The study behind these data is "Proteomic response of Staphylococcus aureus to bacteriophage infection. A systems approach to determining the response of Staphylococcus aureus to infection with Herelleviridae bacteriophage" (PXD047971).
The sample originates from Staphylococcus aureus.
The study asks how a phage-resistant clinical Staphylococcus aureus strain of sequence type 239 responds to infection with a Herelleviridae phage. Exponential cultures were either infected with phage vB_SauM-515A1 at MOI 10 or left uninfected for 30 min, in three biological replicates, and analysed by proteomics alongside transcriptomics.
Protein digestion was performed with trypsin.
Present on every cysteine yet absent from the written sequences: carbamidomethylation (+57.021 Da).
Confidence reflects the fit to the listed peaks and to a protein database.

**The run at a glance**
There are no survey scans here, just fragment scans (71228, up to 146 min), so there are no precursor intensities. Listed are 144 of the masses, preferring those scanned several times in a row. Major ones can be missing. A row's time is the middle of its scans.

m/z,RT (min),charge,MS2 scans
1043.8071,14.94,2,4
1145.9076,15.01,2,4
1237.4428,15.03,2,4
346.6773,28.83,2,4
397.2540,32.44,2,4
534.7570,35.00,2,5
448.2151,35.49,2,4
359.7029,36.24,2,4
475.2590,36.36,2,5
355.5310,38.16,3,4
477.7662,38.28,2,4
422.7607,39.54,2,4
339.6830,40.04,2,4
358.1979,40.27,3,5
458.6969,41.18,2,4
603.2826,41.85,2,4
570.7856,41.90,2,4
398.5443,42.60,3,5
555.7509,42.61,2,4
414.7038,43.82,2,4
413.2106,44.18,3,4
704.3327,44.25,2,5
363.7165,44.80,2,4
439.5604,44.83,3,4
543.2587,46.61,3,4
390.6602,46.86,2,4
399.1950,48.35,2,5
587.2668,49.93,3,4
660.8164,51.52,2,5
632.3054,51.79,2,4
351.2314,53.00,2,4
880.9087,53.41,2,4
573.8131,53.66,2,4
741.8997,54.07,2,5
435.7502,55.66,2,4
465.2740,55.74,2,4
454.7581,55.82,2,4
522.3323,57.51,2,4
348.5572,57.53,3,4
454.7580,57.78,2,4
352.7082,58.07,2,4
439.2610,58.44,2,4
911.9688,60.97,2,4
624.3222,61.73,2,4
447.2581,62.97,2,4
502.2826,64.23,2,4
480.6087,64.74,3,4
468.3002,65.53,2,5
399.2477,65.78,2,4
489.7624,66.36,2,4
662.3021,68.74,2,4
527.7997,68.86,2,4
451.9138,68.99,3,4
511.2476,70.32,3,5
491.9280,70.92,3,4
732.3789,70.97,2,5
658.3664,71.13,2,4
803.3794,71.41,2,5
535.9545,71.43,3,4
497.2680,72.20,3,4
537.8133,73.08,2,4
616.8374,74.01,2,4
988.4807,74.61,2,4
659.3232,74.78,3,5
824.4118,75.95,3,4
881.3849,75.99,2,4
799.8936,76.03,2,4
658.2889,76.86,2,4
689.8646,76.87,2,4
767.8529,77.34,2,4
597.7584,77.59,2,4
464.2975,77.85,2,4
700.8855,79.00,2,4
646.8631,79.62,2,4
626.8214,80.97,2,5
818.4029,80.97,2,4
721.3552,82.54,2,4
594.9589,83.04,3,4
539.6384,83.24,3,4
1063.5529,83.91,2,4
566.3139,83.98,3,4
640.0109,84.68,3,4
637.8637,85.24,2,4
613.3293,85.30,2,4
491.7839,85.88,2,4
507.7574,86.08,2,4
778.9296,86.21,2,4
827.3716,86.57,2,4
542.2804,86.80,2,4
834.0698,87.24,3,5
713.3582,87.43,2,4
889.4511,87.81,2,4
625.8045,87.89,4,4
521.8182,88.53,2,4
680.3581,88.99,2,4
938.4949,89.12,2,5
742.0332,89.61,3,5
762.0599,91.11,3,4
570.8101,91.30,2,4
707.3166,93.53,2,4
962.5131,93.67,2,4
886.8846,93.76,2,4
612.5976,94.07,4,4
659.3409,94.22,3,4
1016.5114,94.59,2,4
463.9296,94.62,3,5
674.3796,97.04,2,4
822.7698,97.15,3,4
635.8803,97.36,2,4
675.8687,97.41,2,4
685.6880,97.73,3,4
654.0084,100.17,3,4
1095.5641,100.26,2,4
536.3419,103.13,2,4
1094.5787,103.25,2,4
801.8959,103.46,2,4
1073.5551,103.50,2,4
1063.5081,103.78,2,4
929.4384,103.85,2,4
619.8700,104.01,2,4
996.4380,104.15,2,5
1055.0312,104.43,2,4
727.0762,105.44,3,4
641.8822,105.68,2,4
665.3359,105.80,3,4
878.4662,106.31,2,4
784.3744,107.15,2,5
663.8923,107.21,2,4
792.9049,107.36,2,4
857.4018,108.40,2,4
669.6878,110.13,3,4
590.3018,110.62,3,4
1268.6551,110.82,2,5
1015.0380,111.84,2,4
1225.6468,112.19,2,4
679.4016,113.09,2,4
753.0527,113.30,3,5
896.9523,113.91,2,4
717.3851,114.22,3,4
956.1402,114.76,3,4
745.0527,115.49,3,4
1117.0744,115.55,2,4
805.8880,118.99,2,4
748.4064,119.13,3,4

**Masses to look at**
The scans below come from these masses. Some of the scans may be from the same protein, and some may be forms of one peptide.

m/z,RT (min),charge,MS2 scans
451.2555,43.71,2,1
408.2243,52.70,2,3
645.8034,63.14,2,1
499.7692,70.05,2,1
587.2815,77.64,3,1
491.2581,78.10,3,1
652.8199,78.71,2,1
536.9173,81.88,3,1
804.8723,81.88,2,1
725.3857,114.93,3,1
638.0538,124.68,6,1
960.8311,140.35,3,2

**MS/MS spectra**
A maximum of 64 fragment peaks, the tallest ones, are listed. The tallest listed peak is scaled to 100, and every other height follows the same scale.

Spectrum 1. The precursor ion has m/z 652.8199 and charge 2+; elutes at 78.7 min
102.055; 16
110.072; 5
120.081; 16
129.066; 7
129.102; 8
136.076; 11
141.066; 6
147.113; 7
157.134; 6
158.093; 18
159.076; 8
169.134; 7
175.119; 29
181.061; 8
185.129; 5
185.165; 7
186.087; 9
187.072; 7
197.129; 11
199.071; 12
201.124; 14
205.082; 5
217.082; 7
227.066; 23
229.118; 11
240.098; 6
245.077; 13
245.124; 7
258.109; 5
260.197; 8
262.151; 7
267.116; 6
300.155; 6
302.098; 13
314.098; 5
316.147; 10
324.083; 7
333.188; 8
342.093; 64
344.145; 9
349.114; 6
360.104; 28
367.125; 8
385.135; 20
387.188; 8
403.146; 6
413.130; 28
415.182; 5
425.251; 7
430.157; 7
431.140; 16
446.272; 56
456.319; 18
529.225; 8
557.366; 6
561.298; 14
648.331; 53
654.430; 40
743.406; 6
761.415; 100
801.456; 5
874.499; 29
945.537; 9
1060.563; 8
Proposed sequence: EDDAILSDLASR
Confidence in the match: 99%
From: Deoxyguanosinetriphosphate triphosphohydrolase (SAMEA1029512_01334, A0A659ZV35)
Assignments:
102.055; 16 = a1+
110.072; 5 = ?
120.081; 16 = ?
129.066; 7 = ?
129.102; 8 = ?
136.076; 11 = ?
141.066; 6 = int. AS-H2O
147.113; 7 = ?
157.134; 6 = int. AI-CO
158.093; 18 = y1-NH3+
159.076; 8 = int. AS
169.134; 7 = ?
175.119; 29 = y1+
181.061; 8 = ?
185.129; 5 = int. AI
185.165; 7 = ?
186.087; 9 = ?
187.072; 7 = int. DA
197.129; 11 = ?
199.071; 12 = ?
201.124; 14 = int. LS
205.082; 5 = ?
217.082; 7 = a2+
227.066; 23 = b2-H2O+
229.118; 11 = int. DL
240.098; 6 = ?
245.077; 13 = b2+
245.124; 7 = y2-NH3+
258.109; 5 = ?
260.197; 8 = ?
262.151; 7 = y2+
267.116; 6 = ?
300.155; 6 = int. DAI
302.098; 13 = int. DDA
314.098; 5 = ?
316.147; 10 = ?
324.083; 7 = ?
333.188; 8 = y3+
342.093; 64 = b3-H2O+
344.145; 9 = ?
349.114; 6 = ?
360.104; 28 = b3+
367.125; 8 = ?
385.135; 20 = ?
387.188; 8 = int. SDLA
403.146; 6 = a4+
413.130; 28 = b4-H2O+
415.182; 5 = int. DDAI
425.251; 7 = ?
430.157; 7 = ?
431.140; 16 = b4+
446.272; 56 = y4+
456.319; 18 = ?
529.225; 8 = ?
557.366; 6 = ?
561.298; 14 = y5+
648.331; 53 = y6+
654.430; 40 = ?
743.406; 6 = y7-H2O+
761.415; 100 = y7+
801.456; 5 = ?
874.499; 29 = y8+
945.537; 9 = y9+
1060.563; 8 = y10+
Further peaks fit a co-eluting peptide: NADEVIVSSTSAEVTPVIK/3 at m/z 653.68, with y1+ (147.113), b2+ (186.087), y2+ (260.197), b4+ (430.157), y4+ (456.319), b5+ (529.225), y5+ (557.366)

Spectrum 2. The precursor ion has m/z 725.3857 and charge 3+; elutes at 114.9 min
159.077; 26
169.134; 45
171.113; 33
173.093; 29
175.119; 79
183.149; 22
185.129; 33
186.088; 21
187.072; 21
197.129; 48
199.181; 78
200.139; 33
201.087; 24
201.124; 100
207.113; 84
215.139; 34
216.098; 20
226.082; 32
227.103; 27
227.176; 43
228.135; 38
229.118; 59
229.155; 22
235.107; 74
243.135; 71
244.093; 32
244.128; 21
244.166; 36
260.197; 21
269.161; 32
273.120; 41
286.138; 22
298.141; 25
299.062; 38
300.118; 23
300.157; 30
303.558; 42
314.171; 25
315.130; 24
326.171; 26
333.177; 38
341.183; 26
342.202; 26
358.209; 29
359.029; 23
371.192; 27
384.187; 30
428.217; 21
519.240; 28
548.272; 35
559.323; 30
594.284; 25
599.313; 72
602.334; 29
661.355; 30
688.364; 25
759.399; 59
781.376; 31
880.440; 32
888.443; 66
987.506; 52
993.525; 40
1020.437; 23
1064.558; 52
Proposed sequence: AYIEAIINEAVVEAENQGIK
Confidence in the match: 90%
From: Pseudouridine-5'-phosphate glycosidase (psuG, A0A641AAD7)
Assignments:
159.077; 26 = ?
169.134; 45 = ?
171.113; 33 = ?
173.093; 29 = ?
175.119; 79 = ?
183.149; 22 = ?
185.129; 33 = ?
186.088; 21 = ?
187.072; 21 = ?
197.129; 48 = ?
199.181; 78 = ?
200.139; 33 = ?
201.087; 24 = ?
201.124; 100 = ?
207.113; 84 = a2+
215.139; 34 = ?
216.098; 20 = ?
226.082; 32 = ?
227.103; 27 = ?
227.176; 43 = ?
228.135; 38 = ?
229.118; 59 = ?
229.155; 22 = ?
235.107; 74 = b2+
243.135; 71 = ?
244.093; 32 = ?
244.128; 21 = ?
244.166; 36 = ?
260.197; 21 = y2+
269.161; 32 = ?
273.120; 41 = ?
286.138; 22 = ?
298.141; 25 = ?
299.062; 38 = ?
300.118; 23 = ?
300.157; 30 = int. EAV
303.558; 42 = ?
314.171; 25 = int. IEA
315.130; 24 = int. NEA
326.171; 26 = ?
333.177; 38 = ?
341.183; 26 = ?
342.202; 26 = ?
358.209; 29 = ?
359.029; 23 = ?
371.192; 27 = ?
384.187; 30 = ?
428.217; 21 = int. INEA
519.240; 28 = ?
548.272; 35 = b5+
559.323; 30 = y5+
594.284; 25 = ?
599.313; 72 = ?
602.334; 29 = ?
661.355; 30 = b6+
688.364; 25 = y6+
759.399; 59 = y7+
781.376; 31 = ?
880.440; 32 = ?
888.443; 66 = y8+
987.506; 52 = y9+
993.525; 40 = ?
1020.437; 23 = ?
1064.558; 52 = ?

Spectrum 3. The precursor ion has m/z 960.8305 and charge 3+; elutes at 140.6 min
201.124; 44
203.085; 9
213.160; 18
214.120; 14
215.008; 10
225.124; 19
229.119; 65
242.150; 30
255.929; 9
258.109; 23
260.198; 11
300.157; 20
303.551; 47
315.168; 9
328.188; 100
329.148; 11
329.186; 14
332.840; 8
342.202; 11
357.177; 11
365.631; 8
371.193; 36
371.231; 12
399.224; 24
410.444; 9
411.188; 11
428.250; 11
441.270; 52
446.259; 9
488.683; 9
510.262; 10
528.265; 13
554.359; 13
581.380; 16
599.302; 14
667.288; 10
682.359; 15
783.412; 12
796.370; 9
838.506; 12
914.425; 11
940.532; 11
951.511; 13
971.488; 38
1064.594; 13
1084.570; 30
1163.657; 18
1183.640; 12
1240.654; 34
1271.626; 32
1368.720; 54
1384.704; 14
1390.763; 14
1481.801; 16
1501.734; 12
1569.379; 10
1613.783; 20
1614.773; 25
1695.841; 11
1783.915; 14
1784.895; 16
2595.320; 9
Proposed sequence: not identified
Part of the spectrum fits: DIVLIGAGVLSTTFGSMLK/2 at m/z 961.54, with b2+ (229.119), y2+ (260.198), b3+ (328.188), b4+ (441.270), b5+ (554.359), y6+ (682.359), y7+ (783.412), b9+ (838.506), y9+ (971.488), y10+ (1084.570), y11+ (1183.640), y12+ (1240.654), y14+ (1368.720), y15+ (1481.801)

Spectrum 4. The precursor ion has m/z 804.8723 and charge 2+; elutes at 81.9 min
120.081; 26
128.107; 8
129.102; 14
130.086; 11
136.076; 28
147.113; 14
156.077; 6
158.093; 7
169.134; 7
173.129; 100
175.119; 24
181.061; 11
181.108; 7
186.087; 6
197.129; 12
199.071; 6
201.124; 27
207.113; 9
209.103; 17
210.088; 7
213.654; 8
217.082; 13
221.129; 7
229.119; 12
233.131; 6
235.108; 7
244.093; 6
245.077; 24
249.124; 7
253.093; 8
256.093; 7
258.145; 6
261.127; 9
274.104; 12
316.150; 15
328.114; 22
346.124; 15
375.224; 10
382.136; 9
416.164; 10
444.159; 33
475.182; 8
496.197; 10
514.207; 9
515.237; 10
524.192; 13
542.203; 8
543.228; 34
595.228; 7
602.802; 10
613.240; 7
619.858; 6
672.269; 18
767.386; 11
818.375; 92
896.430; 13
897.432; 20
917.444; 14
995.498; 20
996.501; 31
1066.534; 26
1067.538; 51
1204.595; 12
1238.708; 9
Proposed sequence: ESGMHAVENFIMSR at M+1
Confidence in the match: 99%
From: Deoxyguanosinetriphosphate triphosphohydrolase (SAMEA1029512_01334, A0A659ZV35)
Assignments:
120.081; 26 = F immonium
128.107; 8 = ?
129.102; 14 = ?
130.086; 11 = ?
136.076; 28 = ?
147.113; 14 = ?
156.077; 6 = ?
158.093; 7 = y1-NH3+
169.134; 7 = ?
173.129; 100 = ?
175.119; 24 = y1+
181.061; 11 = ?
181.108; 7 = ?
186.087; 6 = ?
197.129; 12 = ?
199.071; 6 = b2-H2O+
201.124; 27 = ?
207.113; 9 = ?
209.103; 17 = ?
210.088; 7 = ?
213.654; 8 = ?
217.082; 13 = b2+
221.129; 7 = ?
229.119; 12 = ?
233.131; 6 = ?
235.108; 7 = ?
244.093; 6 = ?
245.077; 24 = ?
249.124; 7 = ?
253.093; 8 = ?
256.093; 7 = b3-H2O+
258.145; 6 = ?
261.127; 9 = ?
274.104; 12 = b3+
316.150; 15 = ?
328.114; 22 = ?
346.124; 15 = ?
375.224; 10 = ?
382.136; 9 = ?
416.164; 10 = ?
444.159; 33 = ?
475.182; 8 = ?
496.197; 10 = ?
514.207; 9 = a5+
515.237; 10 = ?
524.192; 13 = b5-H2O+
542.203; 8 = b5+
543.228; 34 = ?
595.228; 7 = b6-H2O+
602.802; 10 = ?
613.240; 7 = b6+
619.858; 6 = ?
672.269; 18 = ?
767.386; 11 = y6+
818.375; 92 = ?
896.430; 13 = y7+
897.432; 20 = y7+ M+1
917.444; 14 = ?
995.498; 20 = y8+
996.501; 31 = y8+ M+1
1066.534; 26 = y9+
1067.538; 51 = y9+ M+1
1204.595; 12 = ?
1238.708; 9 = ?

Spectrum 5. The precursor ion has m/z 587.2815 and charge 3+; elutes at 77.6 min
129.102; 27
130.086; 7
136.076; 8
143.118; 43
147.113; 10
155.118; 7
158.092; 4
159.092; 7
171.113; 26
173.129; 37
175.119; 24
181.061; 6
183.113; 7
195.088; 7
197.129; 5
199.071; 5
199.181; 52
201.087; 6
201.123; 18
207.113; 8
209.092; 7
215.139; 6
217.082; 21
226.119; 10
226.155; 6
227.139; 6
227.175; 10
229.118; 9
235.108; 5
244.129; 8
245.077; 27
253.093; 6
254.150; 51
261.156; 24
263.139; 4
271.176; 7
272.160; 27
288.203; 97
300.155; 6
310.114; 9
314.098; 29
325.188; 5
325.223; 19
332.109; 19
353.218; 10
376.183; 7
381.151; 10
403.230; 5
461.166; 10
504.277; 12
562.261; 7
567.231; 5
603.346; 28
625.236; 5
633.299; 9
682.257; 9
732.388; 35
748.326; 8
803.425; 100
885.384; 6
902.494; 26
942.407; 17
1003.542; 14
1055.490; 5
Proposed sequence: LIDESFIGHDAWDNK
Confidence in the match: 99%
From: Deoxyguanosinetriphosphate triphosphohydrolase (SAMEA1029512_01334, A0A659ZV35)
Assignments:
129.102; 27 = y1-H2O+
130.086; 7 = y1-NH3+
136.076; 8 = ?
143.118; 43 = ?
147.113; 10 = y1+
155.118; 7 = ?
158.092; 4 = ?
159.092; 7 = W immonium
171.113; 26 = ?
173.129; 37 = ?
175.119; 24 = ?
181.061; 6 = ?
183.113; 7 = ?
195.088; 7 = ?
197.129; 5 = ?
199.071; 5 = ?
199.181; 52 = a2+
201.087; 6 = ?
201.123; 18 = ?
207.113; 8 = ?
209.092; 7 = ?
215.139; 6 = ?
217.082; 21 = ?
226.119; 10 = ?
226.155; 6 = ?
227.139; 6 = ?
227.175; 10 = b2+
229.118; 9 = ?
235.108; 5 = ?
244.129; 8 = y2-NH3+
245.077; 27 = ?
253.093; 6 = ?
254.150; 51 = ?
261.156; 24 = y2+
263.139; 4 = ?
271.176; 7 = ?
272.160; 27 = ?
288.203; 97 = ?
300.155; 6 = ?
310.114; 9 = ?
314.098; 29 = ?
325.188; 5 = ?
325.223; 19 = ?
332.109; 19 = ?
353.218; 10 = ?
376.183; 7 = y3+
381.151; 10 = ?
403.230; 5 = ?
461.166; 10 = ?
504.277; 12 = ?
562.261; 7 = y4+
567.231; 5 = ?
603.346; 28 = ?
625.236; 5 = ?
633.299; 9 = y5+
682.257; 9 = ?
732.388; 35 = ?
748.326; 8 = y6+
803.425; 100 = ?
885.384; 6 = y7+
902.494; 26 = ?
942.407; 17 = y8+
1003.542; 14 = ?
1055.490; 5 = y9+
Further peaks fit a co-eluting peptide: GLTVAEVTDLR/2 at m/z 587.33, with b2+ (171.113), y1+ (175.119), b3+ (272.160), y2+ (288.203), y3+ (403.230), y4+ (504.277), y5+ (603.346), y6+ (732.388), y7+ (803.425), y8+ (902.494), y9+ (1003.542)

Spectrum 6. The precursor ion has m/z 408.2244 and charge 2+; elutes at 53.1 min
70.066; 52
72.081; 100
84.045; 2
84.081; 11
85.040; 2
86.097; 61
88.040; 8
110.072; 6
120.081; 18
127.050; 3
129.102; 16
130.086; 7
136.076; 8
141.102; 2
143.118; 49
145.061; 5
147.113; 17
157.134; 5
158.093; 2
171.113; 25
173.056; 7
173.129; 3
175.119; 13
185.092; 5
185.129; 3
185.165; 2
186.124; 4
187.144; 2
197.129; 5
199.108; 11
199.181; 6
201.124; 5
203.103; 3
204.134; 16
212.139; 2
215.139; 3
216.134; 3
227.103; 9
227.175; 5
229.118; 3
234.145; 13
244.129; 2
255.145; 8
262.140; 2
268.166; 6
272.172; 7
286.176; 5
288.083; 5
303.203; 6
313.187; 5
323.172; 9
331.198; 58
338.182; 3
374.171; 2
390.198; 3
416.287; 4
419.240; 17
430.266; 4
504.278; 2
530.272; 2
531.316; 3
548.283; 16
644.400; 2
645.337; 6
Proposed sequence: VAPEFPR
Confidence in the match: 70%
Competing matches: another sequence or form 30%
From: Deoxyguanosinetriphosphate triphosphohydrolase (SAMEA1029512_01334, A0A659ZV35), if the peptide is right
Assignments:
70.066; 52 = P immonium
72.081; 100 = V immonium
84.045; 2 = E-H2O immonium
84.081; 11 = ?
85.040; 2 = ?
86.097; 61 = ?
88.040; 8 = ?
110.072; 6 = ?
120.081; 18 = F immonium
127.050; 3 = ?
129.102; 16 = ?
130.086; 7 = ?
136.076; 8 = ?
141.102; 2 = ?
143.118; 49 = a2+
145.061; 5 = ?
147.113; 17 = ?
157.134; 5 = ?
158.093; 2 = y1-NH3+
171.113; 25 = b2+
173.056; 7 = ?
173.129; 3 = ?
175.119; 13 = y1+
185.092; 5 = ?
185.129; 3 = ?
185.165; 2 = ?
186.124; 4 = ?
187.144; 2 = ?
197.129; 5 = ?
199.108; 11 = int. PE-CO
199.181; 6 = ?
201.124; 5 = ?
203.103; 3 = ?
204.134; 16 = ?
212.139; 2 = ?
215.139; 3 = ?
216.134; 3 = ?
227.103; 9 = int. PE
227.175; 5 = ?
229.118; 3 = ?
234.145; 13 = ?
244.129; 2 = ?
255.145; 8 = y2-NH3+
262.140; 2 = ?
268.166; 6 = b3+
272.172; 7 = y2+
286.176; 5 = ?
288.083; 5 = ?
303.203; 6 = ?
313.187; 5 = ?
323.172; 9 = y5++
331.198; 58 = ?
338.182; 3 = ?
374.171; 2 = int. PEF
390.198; 3 = ?
416.287; 4 = ?
419.240; 17 = y3+
430.266; 4 = ?
504.278; 2 = ?
530.272; 2 = y4-H2O+
531.316; 3 = ?
548.283; 16 = y4+
644.400; 2 = ?
645.337; 6 = y5+
Further peaks fit a co-eluting peptide: DGDILVGK/2 at m/z 408.73, with y1+ (147.113), b2+ (173.056), y2+ (204.134), b3+ (288.083), y3+ (303.203), y4+ (416.287), y6+ (644.400)

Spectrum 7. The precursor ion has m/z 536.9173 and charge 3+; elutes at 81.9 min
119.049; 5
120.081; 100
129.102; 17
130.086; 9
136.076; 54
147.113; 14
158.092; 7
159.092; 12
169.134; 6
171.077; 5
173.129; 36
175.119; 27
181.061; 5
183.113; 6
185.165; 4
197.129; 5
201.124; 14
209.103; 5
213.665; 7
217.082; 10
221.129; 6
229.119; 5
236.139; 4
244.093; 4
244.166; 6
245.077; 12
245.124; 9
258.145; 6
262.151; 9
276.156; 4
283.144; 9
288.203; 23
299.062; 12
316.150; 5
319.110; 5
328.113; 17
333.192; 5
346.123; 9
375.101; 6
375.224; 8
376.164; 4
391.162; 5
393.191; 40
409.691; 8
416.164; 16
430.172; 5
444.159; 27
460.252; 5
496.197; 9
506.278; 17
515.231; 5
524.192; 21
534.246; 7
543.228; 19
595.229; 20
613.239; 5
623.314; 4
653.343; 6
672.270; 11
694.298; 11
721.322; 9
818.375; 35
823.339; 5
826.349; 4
Proposed sequence: ESGMHAVENFIMSR at M+1
Confidence in the match: 99%
From: Deoxyguanosinetriphosphate triphosphohydrolase (SAMEA1029512_01334, A0A659ZV35)
Assignments:
119.049; 5 = ?
120.081; 100 = F immonium
129.102; 17 = ?
130.086; 9 = ?
136.076; 54 = ?
147.113; 14 = ?
158.092; 7 = y1-NH3+
159.092; 12 = ?
169.134; 6 = ?
171.077; 5 = ?
173.129; 36 = ?
175.119; 27 = y1+
181.061; 5 = ?
183.113; 6 = ?
185.165; 4 = ?
197.129; 5 = ?
201.124; 14 = ?
209.103; 5 = ?
213.665; 7 = ?
217.082; 10 = b2+
221.129; 6 = ?
229.119; 5 = ?
236.139; 4 = ?
244.093; 4 = ?
244.166; 6 = ?
245.077; 12 = ?
245.124; 9 = y2-NH3+
258.145; 6 = ?
262.151; 9 = y2+
276.156; 4 = ?
283.144; 9 = ?
288.203; 23 = ?
299.062; 12 = ?
316.150; 5 = ?
319.110; 5 = ?
328.113; 17 = ?
333.192; 5 = ?
346.123; 9 = ?
375.101; 6 = ?
375.224; 8 = ?
376.164; 4 = y3-NH3+
391.162; 5 = int. ENF
393.191; 40 = y3+
409.691; 8 = ?
416.164; 16 = ?
430.172; 5 = ?
444.159; 27 = ?
460.252; 5 = ?
496.197; 9 = ?
506.278; 17 = y4+
515.231; 5 = ?
524.192; 21 = b5-H2O+
534.246; 7 = ?
543.228; 19 = ?
595.229; 20 = b6-H2O+
613.239; 5 = b6+
623.314; 4 = ?
653.343; 6 = y5+
672.270; 11 = ?
694.298; 11 = b7-H2O+
721.322; 9 = ?
818.375; 35 = ?
823.339; 5 = b8-H2O+
826.349; 4 = ?

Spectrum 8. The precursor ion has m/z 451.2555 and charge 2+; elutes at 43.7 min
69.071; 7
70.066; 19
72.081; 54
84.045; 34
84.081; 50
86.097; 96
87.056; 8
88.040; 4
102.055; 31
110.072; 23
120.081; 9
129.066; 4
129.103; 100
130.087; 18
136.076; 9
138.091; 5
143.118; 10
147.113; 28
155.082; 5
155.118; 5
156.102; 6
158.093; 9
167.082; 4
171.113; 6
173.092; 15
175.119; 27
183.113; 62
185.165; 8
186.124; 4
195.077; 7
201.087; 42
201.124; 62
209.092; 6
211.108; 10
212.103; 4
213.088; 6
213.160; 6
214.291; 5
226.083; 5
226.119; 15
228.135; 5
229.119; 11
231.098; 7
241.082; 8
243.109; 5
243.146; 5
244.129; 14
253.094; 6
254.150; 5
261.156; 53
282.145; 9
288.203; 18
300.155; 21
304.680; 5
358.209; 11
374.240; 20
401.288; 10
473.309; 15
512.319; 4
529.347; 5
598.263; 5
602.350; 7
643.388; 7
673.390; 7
Proposed sequence: EVAEVINK
Confidence in the match: 90%
From: Deoxyguanosinetriphosphate triphosphohydrolase (SAMEA1029512_01334, A0A659ZV35)
Assignments:
69.071; 7 = ?
70.066; 19 = ?
72.081; 54 = V immonium
84.045; 34 = E-H2O immonium
84.081; 50 = K-NH3 immonium
86.097; 96 = L/I immonium
87.056; 8 = N immonium
88.040; 4 = ?
102.055; 31 = a1+
110.072; 23 = ?
120.081; 9 = ?
129.066; 4 = ?
129.103; 100 = y1-H2O+
130.087; 18 = y1-NH3+
136.076; 9 = ?
138.091; 5 = ?
143.118; 10 = int. VA-CO
147.113; 28 = y1+
155.082; 5 = ?
155.118; 5 = ?
156.102; 6 = ?
158.093; 9 = ?
167.082; 4 = ?
171.113; 6 = int. VA
173.092; 15 = int. AE-CO
175.119; 27 = ?
183.113; 62 = ?
185.165; 8 = int. VI-CO
186.124; 4 = ?
195.077; 7 = ?
201.087; 42 = int. AE
201.124; 62 = a2+
209.092; 6 = ?
211.108; 10 = b2-H2O+
212.103; 4 = ?
213.088; 6 = ?
213.160; 6 = int. VI
214.291; 5 = ?
226.083; 5 = ?
226.119; 15 = ?
228.135; 5 = int. IN
229.119; 11 = b2+
231.098; 7 = ?
241.082; 8 = ?
243.109; 5 = ?
243.146; 5 = y2-H2O+
244.129; 14 = y2-NH3+
253.094; 6 = ?
254.150; 5 = ?
261.156; 53 = y2+
282.145; 9 = b3-H2O+
288.203; 18 = ?
300.155; 21 = b3+
304.680; 5 = ?
358.209; 11 = ?
374.240; 20 = y3+
401.288; 10 = ?
473.309; 15 = y4+
512.319; 4 = ?
529.347; 5 = ?
598.263; 5 = ?
602.350; 7 = y5+
643.388; 7 = ?
673.390; 7 = y6+

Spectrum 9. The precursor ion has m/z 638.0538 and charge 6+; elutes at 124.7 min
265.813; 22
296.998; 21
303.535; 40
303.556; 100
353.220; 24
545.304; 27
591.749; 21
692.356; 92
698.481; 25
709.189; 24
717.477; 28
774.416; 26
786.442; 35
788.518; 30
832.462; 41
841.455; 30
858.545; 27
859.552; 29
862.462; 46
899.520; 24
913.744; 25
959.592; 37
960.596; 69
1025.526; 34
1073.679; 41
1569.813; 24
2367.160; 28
Proposed sequence: no confident match

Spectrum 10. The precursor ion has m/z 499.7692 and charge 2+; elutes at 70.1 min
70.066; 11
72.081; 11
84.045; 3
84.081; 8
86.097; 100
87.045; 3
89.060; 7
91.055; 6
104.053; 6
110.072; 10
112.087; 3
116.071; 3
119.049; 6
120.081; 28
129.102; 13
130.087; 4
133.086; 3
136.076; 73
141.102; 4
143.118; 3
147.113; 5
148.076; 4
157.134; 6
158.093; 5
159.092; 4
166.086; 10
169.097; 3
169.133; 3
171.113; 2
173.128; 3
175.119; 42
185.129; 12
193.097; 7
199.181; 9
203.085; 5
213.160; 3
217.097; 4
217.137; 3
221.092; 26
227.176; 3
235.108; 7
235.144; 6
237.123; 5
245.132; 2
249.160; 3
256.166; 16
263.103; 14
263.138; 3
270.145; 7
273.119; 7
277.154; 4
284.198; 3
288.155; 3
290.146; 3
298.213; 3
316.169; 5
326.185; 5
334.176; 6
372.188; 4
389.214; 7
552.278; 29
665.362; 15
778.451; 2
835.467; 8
Proposed sequence: YGLIYVDR
Confidence in the match: 99%
From: 6-phospho-beta-glucosidase (bglA, A0AAJ5CTC9)
Assignments:
70.066; 11 = ?
72.081; 11 = V immonium
84.045; 3 = ?
84.081; 8 = ?
86.097; 100 = L/I immonium
87.045; 3 = ?
89.060; 7 = ?
91.055; 6 = ?
104.053; 6 = ?
110.072; 10 = ?
112.087; 3 = R-NH3 immonium
116.071; 3 = ?
119.049; 6 = ?
120.081; 28 = ?
129.102; 13 = ?
130.087; 4 = ?
133.086; 3 = ?
136.076; 73 = Y immonium
141.102; 4 = ?
143.118; 3 = int. GL-CO
147.113; 5 = ?
148.076; 4 = ?
157.134; 6 = ?
158.093; 5 = y1-NH3+
159.092; 4 = ?
166.086; 10 = ?
169.097; 3 = ?
169.133; 3 = ?
171.113; 2 = int. GL
173.128; 3 = ?
175.119; 42 = y1+
185.129; 12 = ?
193.097; 7 = a2+
199.181; 9 = int. LI-CO
203.085; 5 = ?
213.160; 3 = ?
217.097; 4 = ?
217.137; 3 = ?
221.092; 26 = b2+
227.176; 3 = int. LI
235.108; 7 = ?
235.144; 6 = int. YV-CO
237.123; 5 = ?
245.132; 2 = ?
249.160; 3 = int. IY-CO
256.166; 16 = ?
263.103; 14 = ?
263.138; 3 = int. YV
270.145; 7 = ?
273.119; 7 = y2-NH3+
277.154; 4 = int. IY
284.198; 3 = int. GLI
288.155; 3 = ?
290.146; 3 = y2+
298.213; 3 = ?
316.169; 5 = b3-H2O+
326.185; 5 = ?
334.176; 6 = b3+
372.188; 4 = y3-NH3+
389.214; 7 = y3+
552.278; 29 = y4+
665.362; 15 = y5+
778.451; 2 = y6+
835.467; 8 = y7+

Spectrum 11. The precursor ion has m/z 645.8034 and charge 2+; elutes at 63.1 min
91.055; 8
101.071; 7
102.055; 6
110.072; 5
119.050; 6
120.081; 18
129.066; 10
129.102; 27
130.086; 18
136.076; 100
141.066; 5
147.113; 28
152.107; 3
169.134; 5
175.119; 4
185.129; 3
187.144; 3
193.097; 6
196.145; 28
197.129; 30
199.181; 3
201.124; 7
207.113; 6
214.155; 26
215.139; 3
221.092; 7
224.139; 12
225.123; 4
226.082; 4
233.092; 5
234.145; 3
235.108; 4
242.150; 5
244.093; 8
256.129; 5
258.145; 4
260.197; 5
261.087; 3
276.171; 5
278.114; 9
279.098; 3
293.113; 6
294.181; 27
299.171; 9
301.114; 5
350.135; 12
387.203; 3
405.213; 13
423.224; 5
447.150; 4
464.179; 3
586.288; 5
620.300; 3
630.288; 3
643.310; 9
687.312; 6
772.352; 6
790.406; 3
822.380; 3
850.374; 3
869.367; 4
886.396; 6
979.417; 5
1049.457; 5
Proposed sequence: QLYNEGYEFK
Confidence in the match: 99%
From: Deoxyguanosinetriphosphate triphosphohydrolase (SAMEA1029512_01334, A0A659ZV35)
Assignments:
91.055; 8 = ?
101.071; 7 = a1+
102.055; 6 = E immonium
110.072; 5 = ?
119.050; 6 = ?
120.081; 18 = F immonium
129.066; 10 = ?
129.102; 27 = y1-H2O+
130.086; 18 = y1-NH3+
136.076; 100 = Y immonium
141.066; 5 = ?
147.113; 28 = y1+
152.107; 3 = ?
169.134; 5 = ?
175.119; 4 = ?
185.129; 3 = ?
187.144; 3 = ?
193.097; 6 = int. GY-CO
196.145; 28 = ?
197.129; 30 = ?
199.181; 3 = ?
201.124; 7 = ?
207.113; 6 = ?
214.155; 26 = a2+
215.139; 3 = ?
221.092; 7 = int. GY
224.139; 12 = b2-H2O+
225.123; 4 = b2-NH3+
226.082; 4 = int. NE-H2O
233.092; 5 = ?
234.145; 3 = ?
235.108; 4 = ?
242.150; 5 = b2+
244.093; 8 = int. NE
256.129; 5 = ?
258.145; 4 = ?
260.197; 5 = ?
261.087; 3 = ?
276.171; 5 = y2-H2O+
278.114; 9 = int. YN
279.098; 3 = ?
293.113; 6 = int. YE
294.181; 27 = y2+
299.171; 9 = ?
301.114; 5 = int. NEG
350.135; 12 = int. EGY
387.203; 3 = b3-H2O+
405.213; 13 = b3+
423.224; 5 = y3+
447.150; 4 = ?
464.179; 3 = int. YNEG
586.288; 5 = y4+
620.300; 3 = ?
630.288; 3 = b5-H2O+
643.310; 9 = y5+
687.312; 6 = b6-H2O+
772.352; 6 = y6+
790.406; 3 = ?
822.380; 3 = ?
850.374; 3 = b7-H2O+
869.367; 4 = y7-NH3+
886.396; 6 = y7+
979.417; 5 = b8-H2O+
1049.457; 5 = y8+

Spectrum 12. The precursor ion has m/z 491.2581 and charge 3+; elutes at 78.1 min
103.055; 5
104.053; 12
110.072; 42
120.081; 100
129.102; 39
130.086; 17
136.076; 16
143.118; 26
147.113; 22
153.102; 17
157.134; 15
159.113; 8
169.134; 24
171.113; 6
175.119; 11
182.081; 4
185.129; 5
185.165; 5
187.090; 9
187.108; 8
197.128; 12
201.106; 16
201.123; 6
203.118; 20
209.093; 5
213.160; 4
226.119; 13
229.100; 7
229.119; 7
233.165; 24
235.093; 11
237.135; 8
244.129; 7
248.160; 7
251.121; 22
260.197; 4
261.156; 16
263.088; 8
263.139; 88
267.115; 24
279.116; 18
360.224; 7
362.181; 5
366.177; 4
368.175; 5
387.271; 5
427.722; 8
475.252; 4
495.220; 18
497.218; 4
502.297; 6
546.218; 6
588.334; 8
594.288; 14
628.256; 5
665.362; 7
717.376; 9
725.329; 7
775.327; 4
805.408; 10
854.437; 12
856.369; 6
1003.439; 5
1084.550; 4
Proposed sequence: GLSVIDVMTSGAHGK
Confidence in the match: 60%
Competing matches: another sequence or form 40%
From: 6-phospho-beta-glucosidase (bglA, A0AAJ5CTC9), if the peptide is right
Assignments:
103.055; 5 = ?
104.053; 12 = M immonium
110.072; 42 = H immonium
120.081; 100 = ?
129.102; 39 = y1-H2O+
130.086; 17 = y1-NH3+
136.076; 16 = ?
143.118; 26 = a2+
147.113; 22 = y1+
153.102; 17 = b2-H2O+
157.134; 15 = ?
159.113; 8 = ?
169.134; 24 = ?
171.113; 6 = b2+
175.119; 11 = ?
182.081; 4 = ?
185.129; 5 = ?
185.165; 5 = ?
187.090; 9 = ?
187.108; 8 = y2-NH3+
197.128; 12 = ?
201.106; 16 = ?
201.123; 6 = ?
203.118; 20 = ?
209.093; 5 = ?
213.160; 4 = ?
226.119; 13 = ?
229.100; 7 = ?
229.119; 7 = ?
233.165; 24 = ?
235.093; 11 = ?
237.135; 8 = ?
244.129; 7 = ?
248.160; 7 = ?
251.121; 22 = ?
260.197; 4 = ?
261.156; 16 = ?
263.088; 8 = ?
263.139; 88 = ?
267.115; 24 = ?
279.116; 18 = ?
360.224; 7 = ?
362.181; 5 = ?
366.177; 4 = ?
368.175; 5 = ?
387.271; 5 = ?
427.722; 8 = ?
475.252; 4 = ?
495.220; 18 = ?
497.218; 4 = ?
502.297; 6 = ?
546.218; 6 = ?
588.334; 8 = ?
594.288; 14 = ?
628.256; 5 = ?
665.362; 7 = ?
717.376; 9 = ?
725.329; 7 = ?
775.327; 4 = ?
805.408; 10 = ?
854.437; 12 = ?
856.369; 6 = ?
1003.439; 5 = ?
1084.550; 4 = ?

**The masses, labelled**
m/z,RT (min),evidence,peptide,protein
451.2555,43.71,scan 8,EVAEVINK,Deoxyguanosinetriphosphate triphosphohydrolase (A0A659ZV35)
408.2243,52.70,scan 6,VAPEFPR (uncertain),"Deoxyguanosinetriphosphate triphosphohydrolase (A0A659ZV35), if the peptide is right"
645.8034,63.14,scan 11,QLYNEGYEFK,Deoxyguanosinetriphosphate triphosphohydrolase (A0A659ZV35)
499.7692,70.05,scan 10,YGLIYVDR,bglA
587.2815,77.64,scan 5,LIDESFIGHDAWDNK,Deoxyguanosinetriphosphate triphosphohydrolase (A0A659ZV35)
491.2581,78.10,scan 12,GLSVIDVMTSGAHGK (uncertain),"bglA, if the peptide is right"
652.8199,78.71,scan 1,EDDAILSDLASR,Deoxyguanosinetriphosphate triphosphohydrolase (A0A659ZV35)
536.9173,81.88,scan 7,ESGMHAVENFIMSR at M+1,Deoxyguanosinetriphosphate triphosphohydrolase (A0A659ZV35)
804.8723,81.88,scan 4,ESGMHAVENFIMSR at M+1,Deoxyguanosinetriphosphate triphosphohydrolase (A0A659ZV35)
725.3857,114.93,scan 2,AYIEAIINEAVVEAENQGIK,psuG
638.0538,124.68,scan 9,unassigned,-
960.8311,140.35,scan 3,unassigned,-

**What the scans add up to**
- Scans 1, 4, 5, 7, 8 and 11: 5 peptides of Deoxyguanosinetriphosphate triphosphohydrolase (SAMEA1029512_01334, A0A659ZV35). These scans cover residues 77-91, 150-157, 214-227, 256-265 and 302-313 of its 431 residues. Scan 6 may belong here too.